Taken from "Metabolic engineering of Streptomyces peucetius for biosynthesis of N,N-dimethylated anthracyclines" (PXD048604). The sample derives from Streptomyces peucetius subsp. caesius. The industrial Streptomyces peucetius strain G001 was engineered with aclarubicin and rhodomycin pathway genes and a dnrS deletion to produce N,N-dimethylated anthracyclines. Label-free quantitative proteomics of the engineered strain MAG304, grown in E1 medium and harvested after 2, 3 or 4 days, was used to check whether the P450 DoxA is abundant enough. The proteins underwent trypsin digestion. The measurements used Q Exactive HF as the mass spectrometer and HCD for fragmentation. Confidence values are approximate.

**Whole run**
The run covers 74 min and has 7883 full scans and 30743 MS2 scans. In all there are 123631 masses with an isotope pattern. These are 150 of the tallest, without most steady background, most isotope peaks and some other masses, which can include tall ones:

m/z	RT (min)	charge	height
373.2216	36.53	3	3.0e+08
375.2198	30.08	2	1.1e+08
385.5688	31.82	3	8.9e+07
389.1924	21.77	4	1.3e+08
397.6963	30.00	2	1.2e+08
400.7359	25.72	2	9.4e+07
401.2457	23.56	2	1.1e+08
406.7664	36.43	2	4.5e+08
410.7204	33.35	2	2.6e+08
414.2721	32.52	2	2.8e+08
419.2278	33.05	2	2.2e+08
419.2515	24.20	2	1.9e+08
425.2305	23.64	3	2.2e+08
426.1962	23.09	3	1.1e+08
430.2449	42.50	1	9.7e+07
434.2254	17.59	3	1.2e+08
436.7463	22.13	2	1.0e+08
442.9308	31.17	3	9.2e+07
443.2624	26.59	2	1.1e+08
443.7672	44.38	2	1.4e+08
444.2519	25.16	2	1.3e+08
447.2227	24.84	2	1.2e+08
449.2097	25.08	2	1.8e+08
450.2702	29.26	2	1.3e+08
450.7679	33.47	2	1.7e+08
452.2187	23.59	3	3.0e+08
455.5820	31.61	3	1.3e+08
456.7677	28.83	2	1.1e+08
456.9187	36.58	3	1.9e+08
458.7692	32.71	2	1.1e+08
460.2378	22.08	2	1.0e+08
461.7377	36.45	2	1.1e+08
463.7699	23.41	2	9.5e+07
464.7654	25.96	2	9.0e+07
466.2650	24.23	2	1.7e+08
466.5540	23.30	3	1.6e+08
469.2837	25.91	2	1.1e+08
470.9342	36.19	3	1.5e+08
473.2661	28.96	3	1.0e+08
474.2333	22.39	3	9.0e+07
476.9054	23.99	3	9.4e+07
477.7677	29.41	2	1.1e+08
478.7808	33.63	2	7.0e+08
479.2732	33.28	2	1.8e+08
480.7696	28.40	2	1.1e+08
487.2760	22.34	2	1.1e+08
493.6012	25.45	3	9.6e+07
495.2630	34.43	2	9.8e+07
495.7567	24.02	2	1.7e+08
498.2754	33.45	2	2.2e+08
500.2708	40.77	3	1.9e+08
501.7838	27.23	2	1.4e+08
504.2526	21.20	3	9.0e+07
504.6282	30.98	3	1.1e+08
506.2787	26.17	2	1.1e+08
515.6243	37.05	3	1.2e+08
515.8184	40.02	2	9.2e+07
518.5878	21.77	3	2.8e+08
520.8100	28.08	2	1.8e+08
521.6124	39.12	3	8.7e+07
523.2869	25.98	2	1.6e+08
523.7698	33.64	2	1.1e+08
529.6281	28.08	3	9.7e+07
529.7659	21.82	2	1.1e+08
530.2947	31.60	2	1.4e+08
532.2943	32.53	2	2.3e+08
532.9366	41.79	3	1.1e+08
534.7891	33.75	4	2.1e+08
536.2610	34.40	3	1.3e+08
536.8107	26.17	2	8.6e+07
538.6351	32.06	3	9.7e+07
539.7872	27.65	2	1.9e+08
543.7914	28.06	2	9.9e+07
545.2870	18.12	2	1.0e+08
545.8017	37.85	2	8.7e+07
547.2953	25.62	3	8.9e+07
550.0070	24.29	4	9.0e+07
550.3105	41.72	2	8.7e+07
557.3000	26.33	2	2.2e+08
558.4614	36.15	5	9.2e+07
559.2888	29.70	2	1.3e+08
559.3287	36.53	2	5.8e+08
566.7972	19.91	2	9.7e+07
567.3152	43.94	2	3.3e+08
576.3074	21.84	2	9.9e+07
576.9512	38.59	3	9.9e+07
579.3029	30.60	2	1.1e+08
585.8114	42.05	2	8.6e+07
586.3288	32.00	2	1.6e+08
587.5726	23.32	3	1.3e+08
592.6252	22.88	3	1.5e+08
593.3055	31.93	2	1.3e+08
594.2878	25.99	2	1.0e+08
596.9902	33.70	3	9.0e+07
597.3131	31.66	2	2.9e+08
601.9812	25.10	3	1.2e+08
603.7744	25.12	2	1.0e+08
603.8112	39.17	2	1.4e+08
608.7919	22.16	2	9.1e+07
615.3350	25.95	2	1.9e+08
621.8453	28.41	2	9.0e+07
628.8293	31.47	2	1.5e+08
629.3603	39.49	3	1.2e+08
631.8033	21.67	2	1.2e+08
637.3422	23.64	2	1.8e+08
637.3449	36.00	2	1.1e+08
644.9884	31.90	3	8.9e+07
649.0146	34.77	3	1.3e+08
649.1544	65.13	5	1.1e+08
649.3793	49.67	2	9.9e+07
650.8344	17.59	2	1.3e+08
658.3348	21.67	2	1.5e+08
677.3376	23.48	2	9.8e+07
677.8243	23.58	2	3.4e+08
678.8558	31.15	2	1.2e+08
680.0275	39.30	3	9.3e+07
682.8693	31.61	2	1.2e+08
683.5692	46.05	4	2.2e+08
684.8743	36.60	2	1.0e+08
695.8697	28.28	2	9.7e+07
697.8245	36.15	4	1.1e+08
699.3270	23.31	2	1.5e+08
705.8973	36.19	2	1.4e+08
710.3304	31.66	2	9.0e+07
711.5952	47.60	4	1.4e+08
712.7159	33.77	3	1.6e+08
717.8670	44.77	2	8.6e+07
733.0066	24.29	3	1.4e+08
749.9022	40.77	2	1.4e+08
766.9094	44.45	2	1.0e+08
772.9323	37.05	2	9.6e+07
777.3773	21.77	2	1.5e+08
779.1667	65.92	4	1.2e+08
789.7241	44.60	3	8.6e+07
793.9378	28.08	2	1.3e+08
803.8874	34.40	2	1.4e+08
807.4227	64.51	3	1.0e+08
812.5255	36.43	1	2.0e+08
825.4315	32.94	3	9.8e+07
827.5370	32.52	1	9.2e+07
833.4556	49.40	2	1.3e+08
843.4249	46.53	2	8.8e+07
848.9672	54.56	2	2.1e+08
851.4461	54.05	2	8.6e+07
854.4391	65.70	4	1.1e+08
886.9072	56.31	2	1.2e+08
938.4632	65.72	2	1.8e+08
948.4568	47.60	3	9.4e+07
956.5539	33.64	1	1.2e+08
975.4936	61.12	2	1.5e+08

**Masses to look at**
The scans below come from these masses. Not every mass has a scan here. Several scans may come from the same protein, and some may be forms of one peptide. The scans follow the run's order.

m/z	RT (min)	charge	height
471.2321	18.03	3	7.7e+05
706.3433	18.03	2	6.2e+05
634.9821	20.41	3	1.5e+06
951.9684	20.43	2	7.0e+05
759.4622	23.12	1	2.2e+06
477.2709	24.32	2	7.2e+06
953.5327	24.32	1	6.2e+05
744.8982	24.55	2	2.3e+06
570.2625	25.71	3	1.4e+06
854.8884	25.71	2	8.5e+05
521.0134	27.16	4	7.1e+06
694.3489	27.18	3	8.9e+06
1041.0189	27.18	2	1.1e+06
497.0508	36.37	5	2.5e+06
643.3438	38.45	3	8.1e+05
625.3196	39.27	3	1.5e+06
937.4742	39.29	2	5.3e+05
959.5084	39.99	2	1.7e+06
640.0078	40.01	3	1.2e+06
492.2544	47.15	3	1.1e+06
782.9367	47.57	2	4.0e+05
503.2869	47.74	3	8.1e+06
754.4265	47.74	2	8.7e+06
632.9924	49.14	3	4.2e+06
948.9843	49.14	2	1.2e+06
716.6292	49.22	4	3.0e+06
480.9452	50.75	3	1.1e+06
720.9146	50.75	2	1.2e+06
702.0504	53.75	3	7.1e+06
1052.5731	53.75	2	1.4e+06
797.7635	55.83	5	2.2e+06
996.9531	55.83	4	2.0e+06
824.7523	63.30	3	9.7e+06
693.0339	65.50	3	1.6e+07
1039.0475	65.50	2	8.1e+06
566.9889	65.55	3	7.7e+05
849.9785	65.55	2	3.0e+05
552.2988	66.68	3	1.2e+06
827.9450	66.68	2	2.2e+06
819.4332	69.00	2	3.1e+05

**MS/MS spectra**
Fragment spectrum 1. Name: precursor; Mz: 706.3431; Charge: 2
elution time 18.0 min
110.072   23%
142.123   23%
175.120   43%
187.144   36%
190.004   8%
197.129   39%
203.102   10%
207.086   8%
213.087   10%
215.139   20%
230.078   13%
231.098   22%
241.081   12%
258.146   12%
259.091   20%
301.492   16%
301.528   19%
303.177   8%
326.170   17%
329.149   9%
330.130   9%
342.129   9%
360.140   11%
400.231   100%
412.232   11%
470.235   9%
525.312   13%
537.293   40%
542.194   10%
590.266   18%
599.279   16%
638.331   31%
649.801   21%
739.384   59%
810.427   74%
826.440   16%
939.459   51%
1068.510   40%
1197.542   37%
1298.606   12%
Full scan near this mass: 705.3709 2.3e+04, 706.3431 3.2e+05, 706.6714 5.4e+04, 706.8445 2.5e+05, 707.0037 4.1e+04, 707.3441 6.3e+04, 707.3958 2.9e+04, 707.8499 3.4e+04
Explained peaks:
  175.120 y1
  303.177 y2
  400.231 y3
  537.293 y4
  638.331 y5
  739.384 y6
  810.427 y7
  939.459 y8
  470.235 y8^2
  1068.510 y9
  1197.542 y10
  599.279 y10^2
  1298.606 y11
  649.801 y11^2
  215.139 b2
  590.266 y10-H2O^2
  197.129 b2-H2O
  326.170 b3-H2O
  187.144 a2
  203.102 internal TT
  213.087 internal TE-H2O
  231.098 internal TE
  241.081 internal EE-H2O
  259.091 internal EE
  330.130 internal EEA
  342.129 internal TEE-H2O
  360.140 internal TEE
  110.072 immonium H
Possible sequences: {"ITEEEATTHPQR": "confident"}

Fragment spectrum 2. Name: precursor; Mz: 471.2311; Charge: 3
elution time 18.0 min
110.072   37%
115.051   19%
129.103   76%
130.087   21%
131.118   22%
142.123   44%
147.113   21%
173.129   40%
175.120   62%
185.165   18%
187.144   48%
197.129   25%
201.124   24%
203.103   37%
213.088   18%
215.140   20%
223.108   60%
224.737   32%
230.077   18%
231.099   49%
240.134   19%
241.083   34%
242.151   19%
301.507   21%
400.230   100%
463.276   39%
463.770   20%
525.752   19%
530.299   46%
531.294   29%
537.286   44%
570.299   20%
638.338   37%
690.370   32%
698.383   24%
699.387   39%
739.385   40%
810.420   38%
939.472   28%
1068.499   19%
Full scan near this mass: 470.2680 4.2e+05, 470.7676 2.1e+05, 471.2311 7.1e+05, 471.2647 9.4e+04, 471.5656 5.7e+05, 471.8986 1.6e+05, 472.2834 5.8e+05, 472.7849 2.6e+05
The same neutral mass as scan 1, at another charge and at about the same time. Shared peaks include scan 1's y1, y3, y4, y5, y6, y7, y8 and y9.
Explained peaks:
  175.120 y1
  400.230 y3
  537.286 y4
  638.338 y5
  739.385 y6
  810.420 y7
  939.472 y8
  1068.499 y9
  215.140 b2
  525.752 y9-H2O^2
  197.129 b2-H2O
  187.144 a2
  110.072 immonium H
Possible sequences: {"ITEEEATTHPQR": "confident"}

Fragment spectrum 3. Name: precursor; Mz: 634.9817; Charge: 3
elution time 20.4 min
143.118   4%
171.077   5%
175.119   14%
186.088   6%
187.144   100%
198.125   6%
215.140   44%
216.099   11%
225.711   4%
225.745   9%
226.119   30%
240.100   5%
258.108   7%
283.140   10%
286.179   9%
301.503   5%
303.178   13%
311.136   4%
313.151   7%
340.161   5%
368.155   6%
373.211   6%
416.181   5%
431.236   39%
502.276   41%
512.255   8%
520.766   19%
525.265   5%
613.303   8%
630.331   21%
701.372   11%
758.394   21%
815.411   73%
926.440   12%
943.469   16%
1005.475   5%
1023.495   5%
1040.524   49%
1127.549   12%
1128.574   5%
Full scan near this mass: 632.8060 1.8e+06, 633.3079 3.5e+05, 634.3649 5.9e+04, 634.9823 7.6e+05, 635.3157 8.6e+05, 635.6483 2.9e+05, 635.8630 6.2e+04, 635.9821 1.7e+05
Explained peaks:
  175.119 y1
  303.178 y3
  431.236 y5
  502.276 y6
  630.331 y7
  701.372 y8
  758.394 y9
  815.411 y10
  943.469 y11
  1040.524 y12
  520.766 y12^2
  1127.549 y13
  215.140 b2
  286.179 b3
  373.211 b4
  613.303 y7-NH3
  926.440 y11-NH3
  1023.495 y12-NH3
  512.255 y12-NH3^2
  187.144 a2
  186.088 internal QG
  198.125 internal PQ-CO
  216.099 internal SQ
  226.119 internal PQ
  283.140 internal PQG
  313.151 internal QSP
  340.161 internal PQGG
Possible sequences: {"TLASSTSQSPQGGAQAGAGAR": "confident"}

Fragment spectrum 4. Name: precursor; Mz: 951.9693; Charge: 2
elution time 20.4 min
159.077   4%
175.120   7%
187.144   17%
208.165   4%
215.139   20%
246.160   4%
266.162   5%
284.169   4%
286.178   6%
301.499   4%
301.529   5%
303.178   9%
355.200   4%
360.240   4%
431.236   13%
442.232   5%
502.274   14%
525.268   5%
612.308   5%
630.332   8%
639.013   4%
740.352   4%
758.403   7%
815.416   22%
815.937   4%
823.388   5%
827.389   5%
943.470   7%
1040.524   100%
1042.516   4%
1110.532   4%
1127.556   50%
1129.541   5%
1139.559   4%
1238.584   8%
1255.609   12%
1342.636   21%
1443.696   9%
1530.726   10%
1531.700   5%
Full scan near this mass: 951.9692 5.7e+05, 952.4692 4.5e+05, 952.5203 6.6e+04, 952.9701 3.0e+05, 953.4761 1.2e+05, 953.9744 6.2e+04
The same neutral mass as scan 3, in a different charge state and at about the same time. Shared peaks include scan 3's y3, y5, y6, y7, y10, y11, y12 and y13.
Explained peaks:
  175.120 y1
  303.178 y3
  431.236 y5
  502.274 y6
  630.332 y7
  815.416 y10
  943.470 y11
  1040.524 y12
  1127.556 y13
  1255.609 y14
  1342.636 y15
  1443.696 y16
  1530.726 y17
  215.139 b2
  286.178 b3
  1110.532 y13-NH3
  1238.584 y14-NH3
  355.200 b4-H2O
  442.232 b5-H2O
  187.144 a2
  159.077 internal AS
Possible sequences: {"TLASSTSQSPQGGAQAGAGAR": "confident"}

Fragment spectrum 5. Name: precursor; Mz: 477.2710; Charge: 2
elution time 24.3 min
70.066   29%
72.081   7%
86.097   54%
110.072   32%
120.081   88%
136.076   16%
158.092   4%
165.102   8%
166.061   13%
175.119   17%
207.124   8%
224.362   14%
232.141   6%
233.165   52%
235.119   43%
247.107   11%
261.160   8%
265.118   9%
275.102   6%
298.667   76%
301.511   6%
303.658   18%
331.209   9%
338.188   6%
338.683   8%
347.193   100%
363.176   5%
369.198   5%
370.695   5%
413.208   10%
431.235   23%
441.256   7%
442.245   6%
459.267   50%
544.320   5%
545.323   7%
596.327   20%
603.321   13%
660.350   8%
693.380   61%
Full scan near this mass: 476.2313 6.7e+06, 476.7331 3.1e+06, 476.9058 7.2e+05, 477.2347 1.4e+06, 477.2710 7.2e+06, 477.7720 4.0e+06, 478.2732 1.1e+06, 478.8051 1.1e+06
Explained peaks:
  175.119 y1
  232.141 y2
  331.209 y3
  459.267 y4
  596.327 y5
  298.667 y5^2
  693.380 y6
  347.193 y6^2
  261.160 b2
  158.092 y1-NH3
  441.256 y4-H2O
  442.245 y4-NH3
  338.683 y6-NH3^2
  303.658 b5-NH3^2
  233.165 a2
  207.124 internal PH-CO
  235.119 internal PH
  363.176 internal PHQ
  70.066 immonium P
  72.081 immonium V
  86.097 immonium L/I
  110.072 immonium H
  120.081 immonium F
Possible sequences: {"FLPHQVGR": "confident"}

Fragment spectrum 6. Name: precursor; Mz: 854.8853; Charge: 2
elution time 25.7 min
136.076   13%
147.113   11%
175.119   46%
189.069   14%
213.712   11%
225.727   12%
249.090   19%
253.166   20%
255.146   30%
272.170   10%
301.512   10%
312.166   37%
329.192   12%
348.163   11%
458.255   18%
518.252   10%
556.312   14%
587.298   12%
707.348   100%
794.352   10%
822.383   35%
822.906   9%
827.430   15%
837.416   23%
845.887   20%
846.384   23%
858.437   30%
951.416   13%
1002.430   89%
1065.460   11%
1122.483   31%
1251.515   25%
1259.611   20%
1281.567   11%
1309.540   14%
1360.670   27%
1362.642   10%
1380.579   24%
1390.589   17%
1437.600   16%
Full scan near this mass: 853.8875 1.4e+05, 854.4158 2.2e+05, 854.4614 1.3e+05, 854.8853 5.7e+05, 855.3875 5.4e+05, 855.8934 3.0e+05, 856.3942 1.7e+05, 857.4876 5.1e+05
Explained peaks:
  175.119 y1
  272.170 y2
  329.192 y3
  707.348 y7
  822.383 y8
  951.416 y9
  1065.460 y10
  1122.483 y11
  1251.515 y12
  189.069 b2
  458.255 b4
  587.298 b5
  1002.430 b9
  1309.540 b12
  1380.579 b13
  1437.600 b14
  255.146 y2-NH3
  312.166 y3-NH3
  1390.589 y13-NH3
  845.887 precursor-H2O^2
  846.384 precursor-NH3^2
  136.076 immonium Y
Possible sequences: {"GMIREGNEDSGYAGPR": "fairly confident"}

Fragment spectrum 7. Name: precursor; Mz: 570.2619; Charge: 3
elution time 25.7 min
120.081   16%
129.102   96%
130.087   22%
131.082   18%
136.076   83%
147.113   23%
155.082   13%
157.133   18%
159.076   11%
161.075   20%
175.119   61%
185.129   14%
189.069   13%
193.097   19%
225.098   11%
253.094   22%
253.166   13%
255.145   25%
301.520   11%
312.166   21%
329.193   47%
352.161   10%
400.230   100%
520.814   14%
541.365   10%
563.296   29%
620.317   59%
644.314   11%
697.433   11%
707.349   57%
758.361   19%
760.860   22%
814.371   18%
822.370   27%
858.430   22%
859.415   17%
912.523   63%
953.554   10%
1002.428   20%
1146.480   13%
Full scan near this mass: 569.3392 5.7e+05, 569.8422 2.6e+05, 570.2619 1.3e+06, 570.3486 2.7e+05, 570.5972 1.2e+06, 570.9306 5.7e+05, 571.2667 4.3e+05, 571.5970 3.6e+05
The same neutral mass as scan 6, in a different charge state and at about the same time. Shared peaks include scan 6's b2, b9, y1, y3, y7 and y8.
Explained peaks:
  175.119 y1
  329.193 y3
  400.230 y4
  563.296 y5
  620.317 y6
  707.349 y7
  822.370 y8
  760.860 y14^2
  189.069 b2
  644.314 b6
  758.361 b7
  1002.428 b9
  1146.480 b11
  255.145 y2-NH3
  312.166 y3-NH3
  161.075 a2
  155.082 internal GP
  136.076 immonium Y
Possible sequences: {"GMIREGNEDSGYAGPR": "confident"}

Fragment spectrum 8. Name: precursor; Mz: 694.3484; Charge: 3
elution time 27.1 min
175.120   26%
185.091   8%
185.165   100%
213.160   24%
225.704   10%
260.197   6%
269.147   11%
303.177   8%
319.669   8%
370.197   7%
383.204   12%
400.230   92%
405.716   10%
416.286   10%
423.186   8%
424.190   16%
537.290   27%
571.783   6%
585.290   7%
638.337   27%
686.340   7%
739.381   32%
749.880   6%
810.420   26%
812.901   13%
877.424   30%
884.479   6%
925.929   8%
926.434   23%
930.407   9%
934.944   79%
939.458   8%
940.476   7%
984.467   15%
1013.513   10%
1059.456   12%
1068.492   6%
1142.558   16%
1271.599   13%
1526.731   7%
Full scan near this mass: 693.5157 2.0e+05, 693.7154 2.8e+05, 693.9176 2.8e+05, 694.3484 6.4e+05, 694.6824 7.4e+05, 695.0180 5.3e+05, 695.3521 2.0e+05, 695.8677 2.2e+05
Relative to scan 1, the neutral mass is about 669.35 Da heavier. Recurring here: that scan's y2, y3, y4, y5, y6, y7, y8 and y9. Shifted by that mass, divided by the ion's charge: that scan's b2 to 884.479 (b8 here), y11^2 to 984.467 (y17^2 here).
Explained peaks:
  175.120 y1
  303.177 y2
  400.230 y3
  537.290 y4
  269.147 y4^2
  638.337 y5
  319.669 y5^2
  739.381 y6
  370.197 y6^2
  810.420 y7
  405.716 y7^2
  939.458 y8
  1068.492 y9
  812.901 y14^2
  877.424 y15^2
  934.944 y16^2
  984.467 y17^2
  213.160 b2
  884.479 b8
  1013.513 b9
  1142.558 b10
  571.783 b10^2
  1271.599 b11
  383.204 y3-NH3
  925.929 y16-H2O^2
  926.434 y16-NH3^2
  1526.731 b14-H2O
  185.165 a2
Possible sequences: {"LVDEGRITEEEATTHPQR": "confident"}

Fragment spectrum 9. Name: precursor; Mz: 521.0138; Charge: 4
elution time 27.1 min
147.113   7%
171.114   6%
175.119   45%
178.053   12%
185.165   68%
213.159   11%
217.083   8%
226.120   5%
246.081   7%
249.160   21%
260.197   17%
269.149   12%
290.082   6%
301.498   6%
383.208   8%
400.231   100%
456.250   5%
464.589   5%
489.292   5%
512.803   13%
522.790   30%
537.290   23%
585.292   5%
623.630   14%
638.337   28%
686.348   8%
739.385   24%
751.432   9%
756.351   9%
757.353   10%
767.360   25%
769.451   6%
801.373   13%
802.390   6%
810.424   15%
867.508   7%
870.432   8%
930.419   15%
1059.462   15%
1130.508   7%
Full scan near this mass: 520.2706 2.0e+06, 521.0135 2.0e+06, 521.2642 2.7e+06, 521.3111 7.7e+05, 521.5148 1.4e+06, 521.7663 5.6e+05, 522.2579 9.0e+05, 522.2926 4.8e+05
The same neutral mass as scan 8, in a different charge state and at about the same time. Shared peaks include scan 8's b2, y1, y3, y4, y4^2, y5, y6 and y7.
Explained peaks:
  175.119 y1
  400.231 y3
  537.290 y4
  269.149 y4^2
  638.337 y5
  739.385 y6
  810.424 y7
  585.292 y15^3
  623.630 y16^3
  213.159 b2
  383.208 y3-NH3
  185.165 a2
  226.120 internal PQ
Possible sequences: {"LVDEGRITEEEATTHPQR": "fairly confident"}

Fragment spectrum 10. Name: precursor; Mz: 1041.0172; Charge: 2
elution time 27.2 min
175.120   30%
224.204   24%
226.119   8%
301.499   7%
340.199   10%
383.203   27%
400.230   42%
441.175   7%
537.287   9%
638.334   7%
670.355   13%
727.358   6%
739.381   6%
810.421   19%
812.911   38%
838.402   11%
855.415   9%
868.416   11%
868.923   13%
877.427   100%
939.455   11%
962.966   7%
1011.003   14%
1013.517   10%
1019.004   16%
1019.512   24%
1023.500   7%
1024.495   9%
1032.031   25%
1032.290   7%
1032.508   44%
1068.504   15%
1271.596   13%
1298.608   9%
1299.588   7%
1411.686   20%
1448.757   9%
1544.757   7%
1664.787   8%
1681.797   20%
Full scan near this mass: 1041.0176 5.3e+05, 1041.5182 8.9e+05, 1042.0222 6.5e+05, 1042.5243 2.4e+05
Same neutral mass as scan 8, at another charge and at about the same time. Recurring here: scan 8's y4, y5, y6, y7, y8, y9, y14^2 and y15^2.
Explained peaks:
  175.120 y1
  400.230 y3
  537.287 y4
  638.334 y5
  739.381 y6
  810.421 y7
  939.455 y8
  1068.504 y9
  1298.608 y11
  1411.686 y12
  812.911 y14^2
  877.427 y15^2
  670.355 b6
  1013.517 b9
  1271.596 b11
  1544.757 b14
  1681.797 b15
  383.203 y3-NH3
  868.416 y15-H2O^2
  868.923 y15-NH3^2
  1664.787 b15-NH3
  1032.031 precursor-H2O^2
  1032.508 precursor-NH3^2
  226.119 internal PQ
Possible sequences: {"LVDEGRITEEEATTHPQR": "confident"}

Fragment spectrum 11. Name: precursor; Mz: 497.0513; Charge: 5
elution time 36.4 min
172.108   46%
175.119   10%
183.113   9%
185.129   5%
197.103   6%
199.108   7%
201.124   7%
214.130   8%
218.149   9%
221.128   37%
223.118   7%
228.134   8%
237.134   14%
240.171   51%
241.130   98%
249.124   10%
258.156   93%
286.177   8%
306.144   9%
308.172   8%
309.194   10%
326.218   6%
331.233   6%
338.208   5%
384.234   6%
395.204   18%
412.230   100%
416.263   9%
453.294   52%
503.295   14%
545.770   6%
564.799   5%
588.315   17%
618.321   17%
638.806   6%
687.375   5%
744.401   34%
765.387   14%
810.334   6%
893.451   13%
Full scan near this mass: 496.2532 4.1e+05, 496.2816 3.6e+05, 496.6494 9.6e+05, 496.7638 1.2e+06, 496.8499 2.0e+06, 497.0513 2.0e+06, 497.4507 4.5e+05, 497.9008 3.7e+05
Explained peaks: -
Possible sequences: no peptide assigned

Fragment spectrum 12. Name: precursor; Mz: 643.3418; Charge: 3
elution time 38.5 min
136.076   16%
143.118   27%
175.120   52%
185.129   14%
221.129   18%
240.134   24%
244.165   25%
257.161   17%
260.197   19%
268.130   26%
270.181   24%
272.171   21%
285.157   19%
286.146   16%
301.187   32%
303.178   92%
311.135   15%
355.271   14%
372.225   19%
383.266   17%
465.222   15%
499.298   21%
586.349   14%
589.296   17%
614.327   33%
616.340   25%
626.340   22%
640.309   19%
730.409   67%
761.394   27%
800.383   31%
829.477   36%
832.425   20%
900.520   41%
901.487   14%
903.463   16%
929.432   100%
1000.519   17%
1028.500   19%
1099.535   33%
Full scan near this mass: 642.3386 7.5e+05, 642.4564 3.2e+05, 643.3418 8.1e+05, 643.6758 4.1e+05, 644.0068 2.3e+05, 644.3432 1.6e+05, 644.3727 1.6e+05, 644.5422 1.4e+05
Explained peaks:
  244.165 y2
  301.187 y3
  372.225 y4
  586.349 y6
  730.409 y8
  829.477 y9
  900.520 y10
  499.298 b5
  614.327 b6
  800.383 b8
  929.432 b9
  465.222 b9^2
  1028.500 b10
  1099.535 b11
  185.129 internal LA
  270.181 internal VAV
Possible sequences: {"RGTLADGEEVAVSGTLAGPK": "confident"}

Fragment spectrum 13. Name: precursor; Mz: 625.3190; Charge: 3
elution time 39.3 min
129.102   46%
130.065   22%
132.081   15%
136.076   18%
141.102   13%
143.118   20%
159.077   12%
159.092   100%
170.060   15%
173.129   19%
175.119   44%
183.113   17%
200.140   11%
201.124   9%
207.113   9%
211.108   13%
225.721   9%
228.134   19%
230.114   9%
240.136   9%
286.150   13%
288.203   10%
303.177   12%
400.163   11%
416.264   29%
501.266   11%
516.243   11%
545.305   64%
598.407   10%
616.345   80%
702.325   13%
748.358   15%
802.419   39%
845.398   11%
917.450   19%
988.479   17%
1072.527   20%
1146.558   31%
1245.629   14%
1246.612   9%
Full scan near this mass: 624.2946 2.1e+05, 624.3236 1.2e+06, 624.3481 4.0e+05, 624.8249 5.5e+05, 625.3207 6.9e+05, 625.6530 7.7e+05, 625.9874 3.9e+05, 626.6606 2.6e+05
Explained peaks:
  175.119 y1
  303.177 y2
  416.264 y3
  545.305 y4
  616.345 y5
  802.419 y6
  917.450 y7
  988.479 y8
  1146.558 y10
  1245.629 y11
  228.134 b2
  1072.527 b11
  286.150 y2-NH3
  211.108 b2-NH3
  200.140 a2
  159.077 internal SA
  230.114 internal SAA
  159.092 immonium W
Possible sequences: {"INSGEKVSAADWAELQR": "confident"}

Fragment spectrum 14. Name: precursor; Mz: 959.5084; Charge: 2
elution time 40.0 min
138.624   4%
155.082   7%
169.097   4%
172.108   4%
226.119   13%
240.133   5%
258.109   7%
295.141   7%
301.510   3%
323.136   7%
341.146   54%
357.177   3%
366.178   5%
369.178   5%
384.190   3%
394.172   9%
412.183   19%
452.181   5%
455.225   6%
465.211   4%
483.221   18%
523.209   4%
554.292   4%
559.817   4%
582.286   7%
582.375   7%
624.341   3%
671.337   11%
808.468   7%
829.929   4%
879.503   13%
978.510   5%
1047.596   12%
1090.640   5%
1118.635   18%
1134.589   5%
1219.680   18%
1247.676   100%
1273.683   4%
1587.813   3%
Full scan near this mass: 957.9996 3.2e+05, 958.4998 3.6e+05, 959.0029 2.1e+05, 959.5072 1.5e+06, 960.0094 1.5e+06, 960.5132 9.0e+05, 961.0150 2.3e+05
Explained peaks:
  671.337 y8
  582.375 b6
  808.468 b8
  879.503 b9
  1047.596 b11
  1118.635 b12
  559.817 b12^2
  1247.676 b13
  624.341 b13^2
  1587.813 b17
  829.929 b18^2
  1090.640 a12
  1219.680 a13
  155.082 internal PG
  169.097 internal AP
  226.119 internal PGA
  240.133 internal APA
  258.109 internal ADA
  341.146 internal PGAD
  357.177 internal DAAV
  369.178 internal EAPA
  412.183 internal PGADA
  483.221 internal PGADAA
Possible sequences: {"LGVGVRPEAPAAEPGADAAVA": "fairly confident"}

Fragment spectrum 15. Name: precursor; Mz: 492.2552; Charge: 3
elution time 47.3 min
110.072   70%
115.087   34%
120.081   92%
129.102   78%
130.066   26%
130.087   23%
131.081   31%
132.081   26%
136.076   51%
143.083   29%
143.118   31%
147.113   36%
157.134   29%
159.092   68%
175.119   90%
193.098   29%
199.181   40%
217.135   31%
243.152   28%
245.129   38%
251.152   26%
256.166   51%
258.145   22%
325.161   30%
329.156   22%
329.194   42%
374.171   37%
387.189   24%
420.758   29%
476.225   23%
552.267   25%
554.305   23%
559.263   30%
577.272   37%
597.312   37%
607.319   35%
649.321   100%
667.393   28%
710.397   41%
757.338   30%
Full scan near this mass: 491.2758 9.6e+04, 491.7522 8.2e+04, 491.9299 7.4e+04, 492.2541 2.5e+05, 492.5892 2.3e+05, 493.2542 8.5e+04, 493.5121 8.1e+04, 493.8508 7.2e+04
Explained peaks:
  147.113 y1
  552.267 y4
  649.321 y5
  325.161 y5^2
  129.102 y1-H2O
  130.087 y1-NH3
  258.145 y2-H2O
  130.066 y2-NH3^2
  387.189 y3-H2O
  157.134 a2
  374.171 internal PFE
  120.081 immonium F
Possible sequences: {"LADEAGGLVPFEEK": "tentative"}

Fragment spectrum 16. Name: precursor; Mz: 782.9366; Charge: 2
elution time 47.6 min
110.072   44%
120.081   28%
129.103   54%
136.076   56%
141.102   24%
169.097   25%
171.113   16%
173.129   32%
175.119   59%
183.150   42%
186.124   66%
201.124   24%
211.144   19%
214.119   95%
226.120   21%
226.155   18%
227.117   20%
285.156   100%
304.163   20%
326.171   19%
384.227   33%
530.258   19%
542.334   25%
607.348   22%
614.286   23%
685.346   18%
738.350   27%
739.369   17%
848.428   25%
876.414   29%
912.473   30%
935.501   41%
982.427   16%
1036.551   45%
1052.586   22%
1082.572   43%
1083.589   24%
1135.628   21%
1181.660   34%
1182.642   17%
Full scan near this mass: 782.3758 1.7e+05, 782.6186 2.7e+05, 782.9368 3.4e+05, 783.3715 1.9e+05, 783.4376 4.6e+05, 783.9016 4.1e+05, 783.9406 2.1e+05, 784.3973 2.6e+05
Explained peaks:
  685.346 y6
  912.473 y9
  1082.572 y11
  214.119 b2
  285.156 b3
  384.227 b4
  129.103 y1-H2O
  186.124 a2
  110.072 immonium H
Possible sequences: {"NVAVVGLGGLGH[Carbamidomethyl]MGVK": "doubtful", "NVAVVGLGGLGHM[Carbamidomethyl]GVK": "doubtful"}
The site of the modification is ambiguous.

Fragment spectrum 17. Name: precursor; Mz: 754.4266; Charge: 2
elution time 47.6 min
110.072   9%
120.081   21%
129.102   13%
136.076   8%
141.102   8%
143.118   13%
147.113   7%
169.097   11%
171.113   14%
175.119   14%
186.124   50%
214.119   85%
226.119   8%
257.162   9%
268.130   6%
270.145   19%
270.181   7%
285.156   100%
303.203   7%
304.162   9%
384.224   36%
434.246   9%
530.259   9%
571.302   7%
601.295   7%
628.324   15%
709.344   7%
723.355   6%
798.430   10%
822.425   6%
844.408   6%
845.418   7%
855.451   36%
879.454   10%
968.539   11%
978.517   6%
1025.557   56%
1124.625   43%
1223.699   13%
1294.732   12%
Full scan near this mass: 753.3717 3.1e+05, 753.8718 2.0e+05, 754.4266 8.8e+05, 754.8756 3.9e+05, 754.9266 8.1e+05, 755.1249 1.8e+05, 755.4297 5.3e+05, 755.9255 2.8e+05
Explained peaks:
  147.113 y1
  303.203 y3
  434.246 y4
  571.302 y5
  628.324 y6
  798.430 y8
  855.451 y9
  968.539 y10
  1025.557 y11
  1124.625 y12
  1223.699 y13
  1294.732 y14
  214.119 b2
  285.156 b3
  384.224 b4
  129.102 y1-H2O
  268.130 b3-NH3
  186.124 a2
  257.162 a3
  143.118 internal VA-CO
  171.113 internal VA
  270.181 internal VAV
  110.072 immonium H
Possible sequences: {"NVAVVGLGGLGHMGVK": "confident"}

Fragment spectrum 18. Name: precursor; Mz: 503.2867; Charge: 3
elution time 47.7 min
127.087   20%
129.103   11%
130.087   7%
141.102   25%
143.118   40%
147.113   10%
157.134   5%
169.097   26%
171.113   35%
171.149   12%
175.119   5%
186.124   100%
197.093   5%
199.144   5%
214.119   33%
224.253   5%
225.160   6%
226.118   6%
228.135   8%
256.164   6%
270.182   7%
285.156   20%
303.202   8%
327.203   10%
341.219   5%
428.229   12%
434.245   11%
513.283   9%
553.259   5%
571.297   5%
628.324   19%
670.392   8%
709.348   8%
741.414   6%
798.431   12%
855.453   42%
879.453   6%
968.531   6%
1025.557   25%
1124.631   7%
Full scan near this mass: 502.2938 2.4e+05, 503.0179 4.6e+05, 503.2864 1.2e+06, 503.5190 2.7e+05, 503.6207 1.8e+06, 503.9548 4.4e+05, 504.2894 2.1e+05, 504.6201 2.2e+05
Same neutral mass as scan 17, at another charge and at about the same time. Shared peaks include scan 17's y4, y5, y6, y8, y9, y10, y11 and y12.
Explained peaks:
  147.113 y1
  303.202 y3
  434.245 y4
  571.297 y5
  628.324 y6
  741.414 y7
  798.431 y8
  855.453 y9
  428.229 y9^2
  968.531 y10
  1025.557 y11
  513.283 y11^2
  1124.631 y12
  214.119 b2
  285.156 b3
  129.103 y1-H2O
  130.087 y1-NH3
  197.093 b2-NH3
  186.124 a2
  143.118 internal VA-CO
  171.113 internal VA
  171.149 internal VV-CO
  199.144 internal VV
  228.135 internal GLG
  256.164 internal VVG
  270.182 internal VAV
  327.203 internal AVVG
  341.219 internal LGGL
Possible sequences: {"NVAVVGLGGLGHMGVK": "confident"}

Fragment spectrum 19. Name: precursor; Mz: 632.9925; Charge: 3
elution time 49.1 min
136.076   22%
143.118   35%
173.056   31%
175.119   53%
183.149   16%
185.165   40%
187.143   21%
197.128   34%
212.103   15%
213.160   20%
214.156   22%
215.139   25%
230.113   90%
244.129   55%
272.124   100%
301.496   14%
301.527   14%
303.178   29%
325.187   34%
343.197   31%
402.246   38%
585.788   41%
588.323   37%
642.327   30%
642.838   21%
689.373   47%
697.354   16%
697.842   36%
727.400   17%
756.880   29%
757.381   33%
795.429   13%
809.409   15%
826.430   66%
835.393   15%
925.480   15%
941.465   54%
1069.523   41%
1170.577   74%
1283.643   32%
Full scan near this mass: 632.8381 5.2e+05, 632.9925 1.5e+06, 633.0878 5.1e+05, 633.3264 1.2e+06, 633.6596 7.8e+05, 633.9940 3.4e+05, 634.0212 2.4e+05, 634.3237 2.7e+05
Explained peaks:
  175.119 y1
  303.178 y2
  402.246 y3
  588.323 y4
  689.373 y5
  826.430 y6
  941.465 y7
  1069.523 y8
  1170.577 y9
  585.788 y9^2
  1283.643 y10
  642.327 y10^2
  756.880 y12^2
  173.056 b2
  272.124 b3
  727.400 b7
  809.409 y6-NH3
  697.354 y11-H2O^2
  697.842 y11-NH3^2
  244.129 a3
  185.165 internal VL-CO
  187.143 internal LT-CO
  197.128 internal LT-H2O
  212.103 internal TQ-H2O
  213.160 internal VL
  215.139 internal LT
  230.113 internal TQ
  325.187 internal LTQ-H2O
  343.197 internal LTQ
  757.381 y12^2 iso1
Possible sequences: {"DGVLTQITQDHTWVQR": "confident"}

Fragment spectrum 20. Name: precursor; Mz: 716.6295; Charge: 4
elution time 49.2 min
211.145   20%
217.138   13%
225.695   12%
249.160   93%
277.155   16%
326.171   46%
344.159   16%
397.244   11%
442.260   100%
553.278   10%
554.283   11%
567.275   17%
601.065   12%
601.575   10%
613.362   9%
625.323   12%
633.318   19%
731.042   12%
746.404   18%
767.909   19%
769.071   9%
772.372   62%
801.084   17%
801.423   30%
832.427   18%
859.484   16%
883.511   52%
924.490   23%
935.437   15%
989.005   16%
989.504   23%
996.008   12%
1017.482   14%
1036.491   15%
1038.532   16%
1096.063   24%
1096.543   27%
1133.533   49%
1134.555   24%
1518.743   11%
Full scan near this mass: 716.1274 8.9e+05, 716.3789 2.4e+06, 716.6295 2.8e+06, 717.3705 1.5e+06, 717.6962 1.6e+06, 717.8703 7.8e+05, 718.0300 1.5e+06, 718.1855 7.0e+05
Explained peaks: -
Possible sequences: no confident match

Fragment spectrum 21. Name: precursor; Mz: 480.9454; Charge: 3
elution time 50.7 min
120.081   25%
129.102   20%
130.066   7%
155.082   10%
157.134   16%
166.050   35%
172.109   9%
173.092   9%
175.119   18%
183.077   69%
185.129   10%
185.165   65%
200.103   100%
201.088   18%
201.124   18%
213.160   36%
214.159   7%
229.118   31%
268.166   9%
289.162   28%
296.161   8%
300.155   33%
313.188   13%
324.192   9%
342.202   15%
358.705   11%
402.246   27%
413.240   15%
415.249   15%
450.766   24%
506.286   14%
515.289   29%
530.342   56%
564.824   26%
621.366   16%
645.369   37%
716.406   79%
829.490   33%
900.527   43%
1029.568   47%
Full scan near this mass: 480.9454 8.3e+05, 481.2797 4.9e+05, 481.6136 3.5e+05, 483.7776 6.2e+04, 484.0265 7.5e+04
Explained peaks:
  175.119 y1
  289.162 y3
  402.246 y4
  530.342 y5
  645.369 y6
  716.406 y7
  358.705 y7^2
  829.490 y8
  415.249 y8^2
  900.527 y9
  450.766 y9^2
  1029.568 y10
  515.289 y10^2
  564.824 y11^2
  621.366 y12^2
  200.103 b2
  313.188 b3
  506.286 y10-H2O^2
  183.077 b2-NH3
  296.161 b3-NH3
  172.109 a2
  157.134 internal AI-CO
  173.092 internal EA-CO
  185.129 internal AI
  185.165 internal LV-CO
  201.088 internal EA
  201.124 internal VE-CO
  213.160 internal LV
  229.118 internal VE
  300.155 internal VEA
  324.192 internal LVE-H2O
  342.202 internal LVE
  413.240 internal LVEA
Possible sequences: {"AQLVEAIADKLGGR": "confident"}

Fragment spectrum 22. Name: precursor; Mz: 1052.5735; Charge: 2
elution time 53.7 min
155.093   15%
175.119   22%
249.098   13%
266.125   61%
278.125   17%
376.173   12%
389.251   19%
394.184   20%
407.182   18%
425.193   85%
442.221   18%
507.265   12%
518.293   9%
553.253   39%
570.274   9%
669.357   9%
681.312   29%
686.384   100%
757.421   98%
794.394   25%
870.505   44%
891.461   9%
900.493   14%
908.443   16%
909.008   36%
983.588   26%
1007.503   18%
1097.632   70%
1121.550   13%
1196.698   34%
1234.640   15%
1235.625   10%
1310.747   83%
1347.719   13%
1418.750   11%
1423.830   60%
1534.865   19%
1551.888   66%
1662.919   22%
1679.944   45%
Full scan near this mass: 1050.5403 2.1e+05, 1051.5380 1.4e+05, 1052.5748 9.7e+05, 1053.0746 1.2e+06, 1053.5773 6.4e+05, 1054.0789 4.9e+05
Explained peaks:
  175.119 y1
  389.251 y3
  518.293 y4
  686.384 y6
  757.421 y7
  870.505 y8
  983.588 y9
  1097.632 y10
  1196.698 y11
  1310.747 y12
  1423.830 y13
  1551.888 y14
  1679.944 y15
  909.008 y16^2
  425.193 b3
  553.253 b4
  681.312 b5
  794.394 b6
  908.443 b7
  1007.503 b8
  1121.550 b9
  1234.640 b10
  1347.719 b11
  1418.750 b12
  669.357 y6-NH3
  1534.865 y14-NH3
  1662.919 y15-NH3
  900.493 y16-NH3^2
  407.182 b3-H2O
  266.125 internal HQ
  394.184 internal HQQ
  507.265 internal HQQL
Possible sequences: {"TWHQQLNVNLIAPAELTR": "confident"}

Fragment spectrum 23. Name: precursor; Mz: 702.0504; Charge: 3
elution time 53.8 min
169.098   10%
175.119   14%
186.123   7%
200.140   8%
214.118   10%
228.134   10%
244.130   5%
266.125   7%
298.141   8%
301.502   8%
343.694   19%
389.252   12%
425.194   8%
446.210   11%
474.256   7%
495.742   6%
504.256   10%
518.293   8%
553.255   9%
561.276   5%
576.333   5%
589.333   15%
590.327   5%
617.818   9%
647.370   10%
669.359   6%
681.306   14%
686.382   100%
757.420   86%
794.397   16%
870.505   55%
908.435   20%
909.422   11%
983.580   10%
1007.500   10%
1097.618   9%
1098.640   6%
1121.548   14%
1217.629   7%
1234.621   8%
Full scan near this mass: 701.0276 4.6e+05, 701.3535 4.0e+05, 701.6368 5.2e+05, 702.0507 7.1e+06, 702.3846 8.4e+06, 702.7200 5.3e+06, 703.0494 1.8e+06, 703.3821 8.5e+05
The same neutral mass as scan 22, in a different charge state and at about the same time. The peaks in common include that scan's y1, y3, y4, y6, y7, y8, y9 and y10.
Explained peaks:
  175.119 y1
  389.252 y3
  518.293 y4
  589.333 y5
  686.382 y6
  343.694 y6^2
  757.420 y7
  870.505 y8
  983.580 y9
  1097.618 y10
  425.194 b3
  553.255 b4
  681.306 b5
  794.397 b6
  908.435 b7
  1007.500 b8
  504.256 b8^2
  1121.548 b9
  561.276 b9^2
  1234.621 b10
  617.818 b10^2
  186.123 y3-H2O^2
  669.359 y6-NH3
  647.370 y12-NH3^2
  446.210 b7-NH3^2
  495.742 b8-NH3^2
  1217.629 b10-NH3
  169.098 internal AP
  200.140 internal LN-CO
  214.118 internal NV
  228.134 internal LN
  266.125 internal HQ
  298.141 internal PAE
Possible sequences: {"TWHQQLNVNLIAPAELTR": "confident"}

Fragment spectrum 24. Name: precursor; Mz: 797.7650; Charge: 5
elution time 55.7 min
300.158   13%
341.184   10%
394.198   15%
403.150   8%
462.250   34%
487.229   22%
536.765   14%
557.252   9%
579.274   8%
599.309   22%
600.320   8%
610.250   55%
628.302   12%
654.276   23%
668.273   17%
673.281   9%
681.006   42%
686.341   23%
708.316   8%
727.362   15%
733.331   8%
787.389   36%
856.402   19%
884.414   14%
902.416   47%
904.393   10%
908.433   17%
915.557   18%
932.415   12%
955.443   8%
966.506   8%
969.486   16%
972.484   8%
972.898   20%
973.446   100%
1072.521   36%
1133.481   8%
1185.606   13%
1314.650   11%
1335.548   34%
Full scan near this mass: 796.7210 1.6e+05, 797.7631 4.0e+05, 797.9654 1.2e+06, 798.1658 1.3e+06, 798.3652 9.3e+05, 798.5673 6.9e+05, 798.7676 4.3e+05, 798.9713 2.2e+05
Explained peaks:
  462.250 y4
  599.309 y5
  300.158 y5^2
  686.341 y6
  787.389 y7
  394.198 y7^2
  902.416 y8
  973.446 y9
  487.229 y9^2
  1072.521 y10
  536.765 y10^2
  1185.606 y11
  1314.650 y12
  908.433 y17^2
  972.484 y18^2
  681.006 y19^3
  579.274 b5
  708.316 b6
  932.415 b8
  1335.548 b11
  668.273 b11^2
  972.898 b16^2
  955.443 y9-H2O
  341.184 internal DPK
  403.150 internal DTDA
  610.250 internal PSFYD
Possible sequences: {"SDTKFESHC[Carbamidomethyl]GWPSFYDPKDTDAVELVADTSHGMVR": "fairly confident"}

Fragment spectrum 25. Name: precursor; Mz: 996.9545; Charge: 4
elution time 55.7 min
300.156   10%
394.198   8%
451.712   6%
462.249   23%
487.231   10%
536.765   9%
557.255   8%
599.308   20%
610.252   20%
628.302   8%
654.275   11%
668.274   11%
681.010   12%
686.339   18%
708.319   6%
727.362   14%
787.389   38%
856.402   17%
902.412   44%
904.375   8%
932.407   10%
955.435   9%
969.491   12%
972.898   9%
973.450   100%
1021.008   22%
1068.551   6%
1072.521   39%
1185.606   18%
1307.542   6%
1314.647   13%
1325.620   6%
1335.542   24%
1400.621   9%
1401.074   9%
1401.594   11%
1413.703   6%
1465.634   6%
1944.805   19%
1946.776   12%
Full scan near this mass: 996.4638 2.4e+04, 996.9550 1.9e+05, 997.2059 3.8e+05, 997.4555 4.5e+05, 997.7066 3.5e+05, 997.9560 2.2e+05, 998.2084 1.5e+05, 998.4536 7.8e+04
Same neutral mass as scan 24, at another charge and at about the same time. Shared peaks include scan 24's y8, y9, y9^2, y10, y10^2, y11, y12 and y19^3.
Explained peaks:
  462.249 y4
  599.308 y5
  300.156 y5^2
  686.339 y6
  787.389 y7
  394.198 y7^2
  902.412 y8
  451.712 y8^2
  973.450 y9
  487.231 y9^2
  1072.521 y10
  536.765 y10^2
  1185.606 y11
  1314.647 y12
  1413.703 y13
  1021.008 y19^2
  681.010 y19^3
  1325.620 y24^2
  708.319 b6
  932.407 b8
  1335.542 b11
  668.274 b11^2
  1944.805 b16
  972.898 b16^2
  955.435 y9-H2O
  1307.542 a11
  557.255 internal PKDTD
  610.252 internal PSFYD
Possible sequences: {"SDTKFESHC[Carbamidomethyl]GWPSFYDPKDTDAVELVADTSHGMVR": "fairly confident"}

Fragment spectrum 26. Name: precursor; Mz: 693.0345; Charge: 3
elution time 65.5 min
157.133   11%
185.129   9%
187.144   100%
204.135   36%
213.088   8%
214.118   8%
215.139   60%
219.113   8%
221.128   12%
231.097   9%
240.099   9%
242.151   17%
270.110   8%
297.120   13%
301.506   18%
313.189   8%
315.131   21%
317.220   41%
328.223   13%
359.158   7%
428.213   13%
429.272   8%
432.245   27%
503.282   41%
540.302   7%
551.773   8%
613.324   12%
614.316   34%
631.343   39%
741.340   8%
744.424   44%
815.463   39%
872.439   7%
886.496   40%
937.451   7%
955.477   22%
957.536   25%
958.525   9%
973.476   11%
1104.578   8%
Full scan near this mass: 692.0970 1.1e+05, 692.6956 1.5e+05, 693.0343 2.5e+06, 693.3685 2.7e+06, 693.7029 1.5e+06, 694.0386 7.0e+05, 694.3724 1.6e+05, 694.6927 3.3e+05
Explained peaks:
  204.135 y2
  317.220 y3
  432.245 y4
  503.282 y5
  631.343 y6
  744.424 y7
  815.463 y8
  886.496 y9
  957.536 y10
  215.139 b2
  328.223 b3
  429.272 b4
  872.439 b8
  973.476 b9
  613.324 y6-H2O
  614.316 y6-NH3
  540.302 b5-H2O
  955.477 b9-H2O
  187.144 a2
  157.133 internal AL-CO
  185.129 internal AL
  213.088 internal TE-H2O
  214.118 internal AAA
  219.113 internal FA
  231.097 internal TE
  242.151 internal LQ
  297.120 internal EQG-H2O
  313.189 internal ALQ
  315.131 internal EQG
  359.158 internal TEQ
  428.213 internal LQAD
Possible sequences: {"TLLTEQGETFAAALQADLGK": "confident"}

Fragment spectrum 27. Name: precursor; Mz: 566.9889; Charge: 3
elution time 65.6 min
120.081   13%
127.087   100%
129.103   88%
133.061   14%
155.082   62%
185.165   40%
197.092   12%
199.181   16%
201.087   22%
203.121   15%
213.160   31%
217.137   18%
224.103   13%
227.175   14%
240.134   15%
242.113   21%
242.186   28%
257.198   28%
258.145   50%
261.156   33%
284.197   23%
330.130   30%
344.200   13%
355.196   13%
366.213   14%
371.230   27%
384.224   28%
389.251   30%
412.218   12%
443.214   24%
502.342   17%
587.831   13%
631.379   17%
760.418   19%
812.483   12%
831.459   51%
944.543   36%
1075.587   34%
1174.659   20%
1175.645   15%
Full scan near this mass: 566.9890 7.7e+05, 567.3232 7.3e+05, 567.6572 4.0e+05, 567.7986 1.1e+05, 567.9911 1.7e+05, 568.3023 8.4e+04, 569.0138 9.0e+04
Explained peaks:
  133.061 y1
  261.156 y2
  389.251 y3
  502.342 y4
  631.379 y5
  760.418 y6
  831.459 y7
  944.543 y8
  1075.587 y9
  1174.659 y10
  587.831 y10^2
  155.082 b2
  242.113 b3
  412.218 b5
  224.103 b3-H2O
  127.087 a2
  384.224 a5
  185.165 internal IV-CO
  199.181 internal II-CO
  201.087 internal AE
  213.160 internal IV
  227.175 internal II
  240.134 internal SGI-H2O
  242.186 internal LK
  257.198 internal KK
  258.145 internal SGI
  284.197 internal GII
  330.130 internal AEE
  344.200 internal IVM
  355.196 internal PSGI
  371.230 internal ELK
  443.214 internal LAEE
Possible sequences: {"GPSGIIVMLAEELKKN": "confident"}

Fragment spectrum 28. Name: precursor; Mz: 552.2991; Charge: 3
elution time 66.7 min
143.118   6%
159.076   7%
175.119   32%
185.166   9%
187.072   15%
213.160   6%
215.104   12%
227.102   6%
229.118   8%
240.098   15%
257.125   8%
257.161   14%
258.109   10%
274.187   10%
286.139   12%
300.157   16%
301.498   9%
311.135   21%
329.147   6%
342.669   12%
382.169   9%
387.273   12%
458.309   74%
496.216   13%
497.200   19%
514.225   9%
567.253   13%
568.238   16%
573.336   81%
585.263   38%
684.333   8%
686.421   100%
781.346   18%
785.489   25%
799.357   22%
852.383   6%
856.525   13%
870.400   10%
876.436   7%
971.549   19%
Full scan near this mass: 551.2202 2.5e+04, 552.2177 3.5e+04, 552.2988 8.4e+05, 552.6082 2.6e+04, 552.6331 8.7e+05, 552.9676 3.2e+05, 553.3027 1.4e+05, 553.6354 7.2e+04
Explained peaks:
  175.119 y1
  274.187 y2
  387.273 y3
  458.309 y4
  573.336 y5
  686.421 y6
  785.489 y7
  856.525 y8
  971.549 y9
  257.125 b2
  514.225 b5
  585.263 b6
  684.333 b7
  799.357 b8
  870.400 b9
  257.161 y2-NH3
  240.098 b2-NH3
  311.135 b3-NH3
  382.169 b4-NH3
  496.216 b5-H2O
  497.200 b5-NH3
  567.253 b6-H2O
  568.238 b6-NH3
  781.346 b8-H2O
  852.383 b9-H2O
  159.076 internal AD-CO
  185.166 internal VL-CO
  187.072 internal AD
  213.160 internal VL
  215.104 internal VD
  229.118 internal LD
  258.109 internal AAD
  286.139 internal DAV
  300.157 internal LDA
  329.147 internal AADA
Possible sequences: {"QQAADAVDAVLDAIVR": "confident"}

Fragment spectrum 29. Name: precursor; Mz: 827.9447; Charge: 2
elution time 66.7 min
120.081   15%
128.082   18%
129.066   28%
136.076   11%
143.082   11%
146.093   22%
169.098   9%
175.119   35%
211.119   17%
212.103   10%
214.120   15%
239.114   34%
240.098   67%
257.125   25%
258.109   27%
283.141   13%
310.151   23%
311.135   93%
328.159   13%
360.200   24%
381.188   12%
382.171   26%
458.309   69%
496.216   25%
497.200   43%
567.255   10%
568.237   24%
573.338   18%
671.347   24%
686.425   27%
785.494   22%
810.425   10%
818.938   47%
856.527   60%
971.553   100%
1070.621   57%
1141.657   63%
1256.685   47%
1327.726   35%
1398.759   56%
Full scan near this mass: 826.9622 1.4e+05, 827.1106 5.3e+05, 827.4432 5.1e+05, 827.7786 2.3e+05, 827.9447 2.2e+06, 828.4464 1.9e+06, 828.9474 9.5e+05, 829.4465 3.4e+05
Same neutral mass as scan 28, in a different charge state and at about the same time. Recurring here: that scan's b2, y1, y4, y5, y6, y7, y8 and y9.
Explained peaks:
  175.119 y1
  458.309 y4
  573.338 y5
  686.425 y6
  785.494 y7
  856.527 y8
  971.553 y9
  1070.621 y10
  1141.657 y11
  1256.685 y12
  1327.726 y13
  1398.759 y14
  257.125 b2
  328.159 b3
  239.114 b2-H2O
  240.098 b2-NH3
  310.151 b3-H2O
  311.135 b3-NH3
  381.188 b4-H2O
  382.171 b4-NH3
  496.216 b5-H2O
  497.200 b5-NH3
  567.255 b6-H2O
  568.237 b6-NH3
  818.938 precursor-H2O^2
  143.082 internal AA
  258.109 internal AAD
Possible sequences: {"QQAADAVDAVLDAIVR": "confident"}

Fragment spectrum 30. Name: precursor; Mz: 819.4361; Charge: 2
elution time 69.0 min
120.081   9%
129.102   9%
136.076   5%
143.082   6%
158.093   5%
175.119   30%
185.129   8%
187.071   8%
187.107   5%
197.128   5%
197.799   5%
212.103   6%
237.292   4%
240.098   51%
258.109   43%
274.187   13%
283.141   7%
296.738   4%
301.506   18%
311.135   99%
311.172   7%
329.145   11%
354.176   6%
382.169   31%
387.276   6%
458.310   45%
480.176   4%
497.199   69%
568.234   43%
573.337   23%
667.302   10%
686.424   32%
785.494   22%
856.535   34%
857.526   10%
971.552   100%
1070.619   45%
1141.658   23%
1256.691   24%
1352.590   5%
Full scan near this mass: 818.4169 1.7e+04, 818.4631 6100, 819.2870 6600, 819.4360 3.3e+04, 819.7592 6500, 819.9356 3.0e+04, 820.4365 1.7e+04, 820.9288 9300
Compared with scan 29, the neutral mass is about 17.02 Da lighter. Shared peaks include scan 29's y5, y6, y7, y8, y9, y10, y11 and y12. Shifted by that mass: that scan's b3 to 311.135.
Explained peaks:
  175.119 y1
  274.187 y2
  387.276 y3
  458.310 y4
  573.337 y5
  686.424 y6
  785.494 y7
  856.535 y8
  971.552 y9
  1070.619 y10
  1141.658 y11
  1256.691 y12
  240.098 b2
  311.135 b3
  382.169 b4
  497.199 b5
  568.234 b6
  667.302 b7
  158.093 y1-NH3
  480.176 b5-NH3
  212.103 a2
  283.141 a3
  354.176 a4
  143.082 internal AA
  185.129 internal AI
  187.071 internal AD
  258.109 internal AAD
  329.145 internal AADA
Possible sequences: {"[Gln->pyro-Glu]-QQAADAVDAVLDAIVR": "fairly confident"}

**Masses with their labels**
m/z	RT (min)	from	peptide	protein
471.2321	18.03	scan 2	ITEEEATTHPQR	Stp1/IreP family PP2C-type Ser/Thr phosphatase (A0ABY6I8K0)
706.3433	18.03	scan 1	ITEEEATTHPQR	Stp1/IreP family PP2C-type Ser/Thr phosphatase (A0ABY6I8K0)
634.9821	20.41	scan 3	TLASSTSQSPQGGAQAGAGAR	-
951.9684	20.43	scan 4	TLASSTSQSPQGGAQAGAGAR	-
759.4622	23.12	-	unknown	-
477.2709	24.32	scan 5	FLPHQVGR	-
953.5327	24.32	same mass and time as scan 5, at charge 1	FLPHQVGR	-
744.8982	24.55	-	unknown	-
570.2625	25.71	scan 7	GMIREGNEDSGYAGPR	Stp1/IreP family PP2C-type Ser/Thr phosphatase (A0ABY6I8K0)
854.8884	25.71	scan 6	GMIREGNEDSGYAGPR	Stp1/IreP family PP2C-type Ser/Thr phosphatase (A0ABY6I8K0)
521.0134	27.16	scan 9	LVDEGRITEEEATTHPQR	Stp1/IreP family PP2C-type Ser/Thr phosphatase (A0ABY6I8K0)
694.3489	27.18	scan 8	LVDEGRITEEEATTHPQR	Stp1/IreP family PP2C-type Ser/Thr phosphatase (A0ABY6I8K0)
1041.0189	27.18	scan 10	LVDEGRITEEEATTHPQR	Stp1/IreP family PP2C-type Ser/Thr phosphatase (A0ABY6I8K0)
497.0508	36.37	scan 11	unknown	-
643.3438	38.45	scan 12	RGTLADGEEVAVSGTLAGPK	-
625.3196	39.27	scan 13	INSGEKVSAADWAELQR	-
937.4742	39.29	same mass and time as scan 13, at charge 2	INSGEKVSAADWAELQR	-
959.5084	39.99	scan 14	LGVGVRPEAPAAEPGADAAVA	-
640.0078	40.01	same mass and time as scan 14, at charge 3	LGVGVRPEAPAAEPGADAAVA	-
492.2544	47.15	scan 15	LADEAGGLVPFEEK (uncertain)	-
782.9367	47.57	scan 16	NVAVVGLGGLGH[Carbamidomethyl]MGVK (only a guess)	-
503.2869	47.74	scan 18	NVAVVGLGGLGHMGVK	-
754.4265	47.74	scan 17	NVAVVGLGGLGHMGVK	-
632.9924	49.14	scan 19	DGVLTQITQDHTWVQR	Stp1/IreP family PP2C-type Ser/Thr phosphatase (A0ABY6I8K0)
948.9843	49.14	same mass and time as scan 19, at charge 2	DGVLTQITQDHTWVQR	Stp1/IreP family PP2C-type Ser/Thr phosphatase (A0ABY6I8K0)
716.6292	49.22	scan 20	unknown	-
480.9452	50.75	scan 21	AQLVEAIADKLGGR	HU family DNA-binding protein (A0ABY6ICN1)
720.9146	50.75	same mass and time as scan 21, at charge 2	AQLVEAIADKLGGR	HU family DNA-binding protein (A0ABY6ICN1)
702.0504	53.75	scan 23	TWHQQLNVNLIAPAELTR	-
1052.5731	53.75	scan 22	TWHQQLNVNLIAPAELTR	-
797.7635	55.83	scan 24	SDTKFESHC[Carbamidomethyl]GWPSFYDPKDTDAVELVADTSHGMVR	-
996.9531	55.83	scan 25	SDTKFESHC[Carbamidomethyl]GWPSFYDPKDTDAVELVADTSHGMVR	-
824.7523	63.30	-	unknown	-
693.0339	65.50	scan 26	TLLTEQGETFAAALQADLGK	-
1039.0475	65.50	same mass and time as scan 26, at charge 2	TLLTEQGETFAAALQADLGK	-
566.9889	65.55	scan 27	GPSGIIVMLAEELKKN	-
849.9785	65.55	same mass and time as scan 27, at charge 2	GPSGIIVMLAEELKKN	-
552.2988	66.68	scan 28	QQAADAVDAVLDAIVR	HU family DNA-binding protein (A0ABY6ICN1)
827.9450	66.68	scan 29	QQAADAVDAVLDAIVR	HU family DNA-binding protein (A0ABY6ICN1)
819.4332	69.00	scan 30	[Gln->pyro-Glu]-QQAADAVDAVLDAIVR	HU family DNA-binding protein (A0ABY6ICN1)

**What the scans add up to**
- Scans 1, 2, 6, 7, 8, 9, 10 and 19: 4 peptides of Stp1/IreP family PP2C-type Ser/Thr phosphatase (OGH68_18780, A0ABY6I8K0). These scans cover residues 14-29 and 123-156 of its 499 residues.
- Scans 21, 28, 29 and 30: 2 peptides of HU family DNA-binding protein (OGH68_26335, A0ABY6ICN1). These scans cover residues 4-33 of its 216 residues.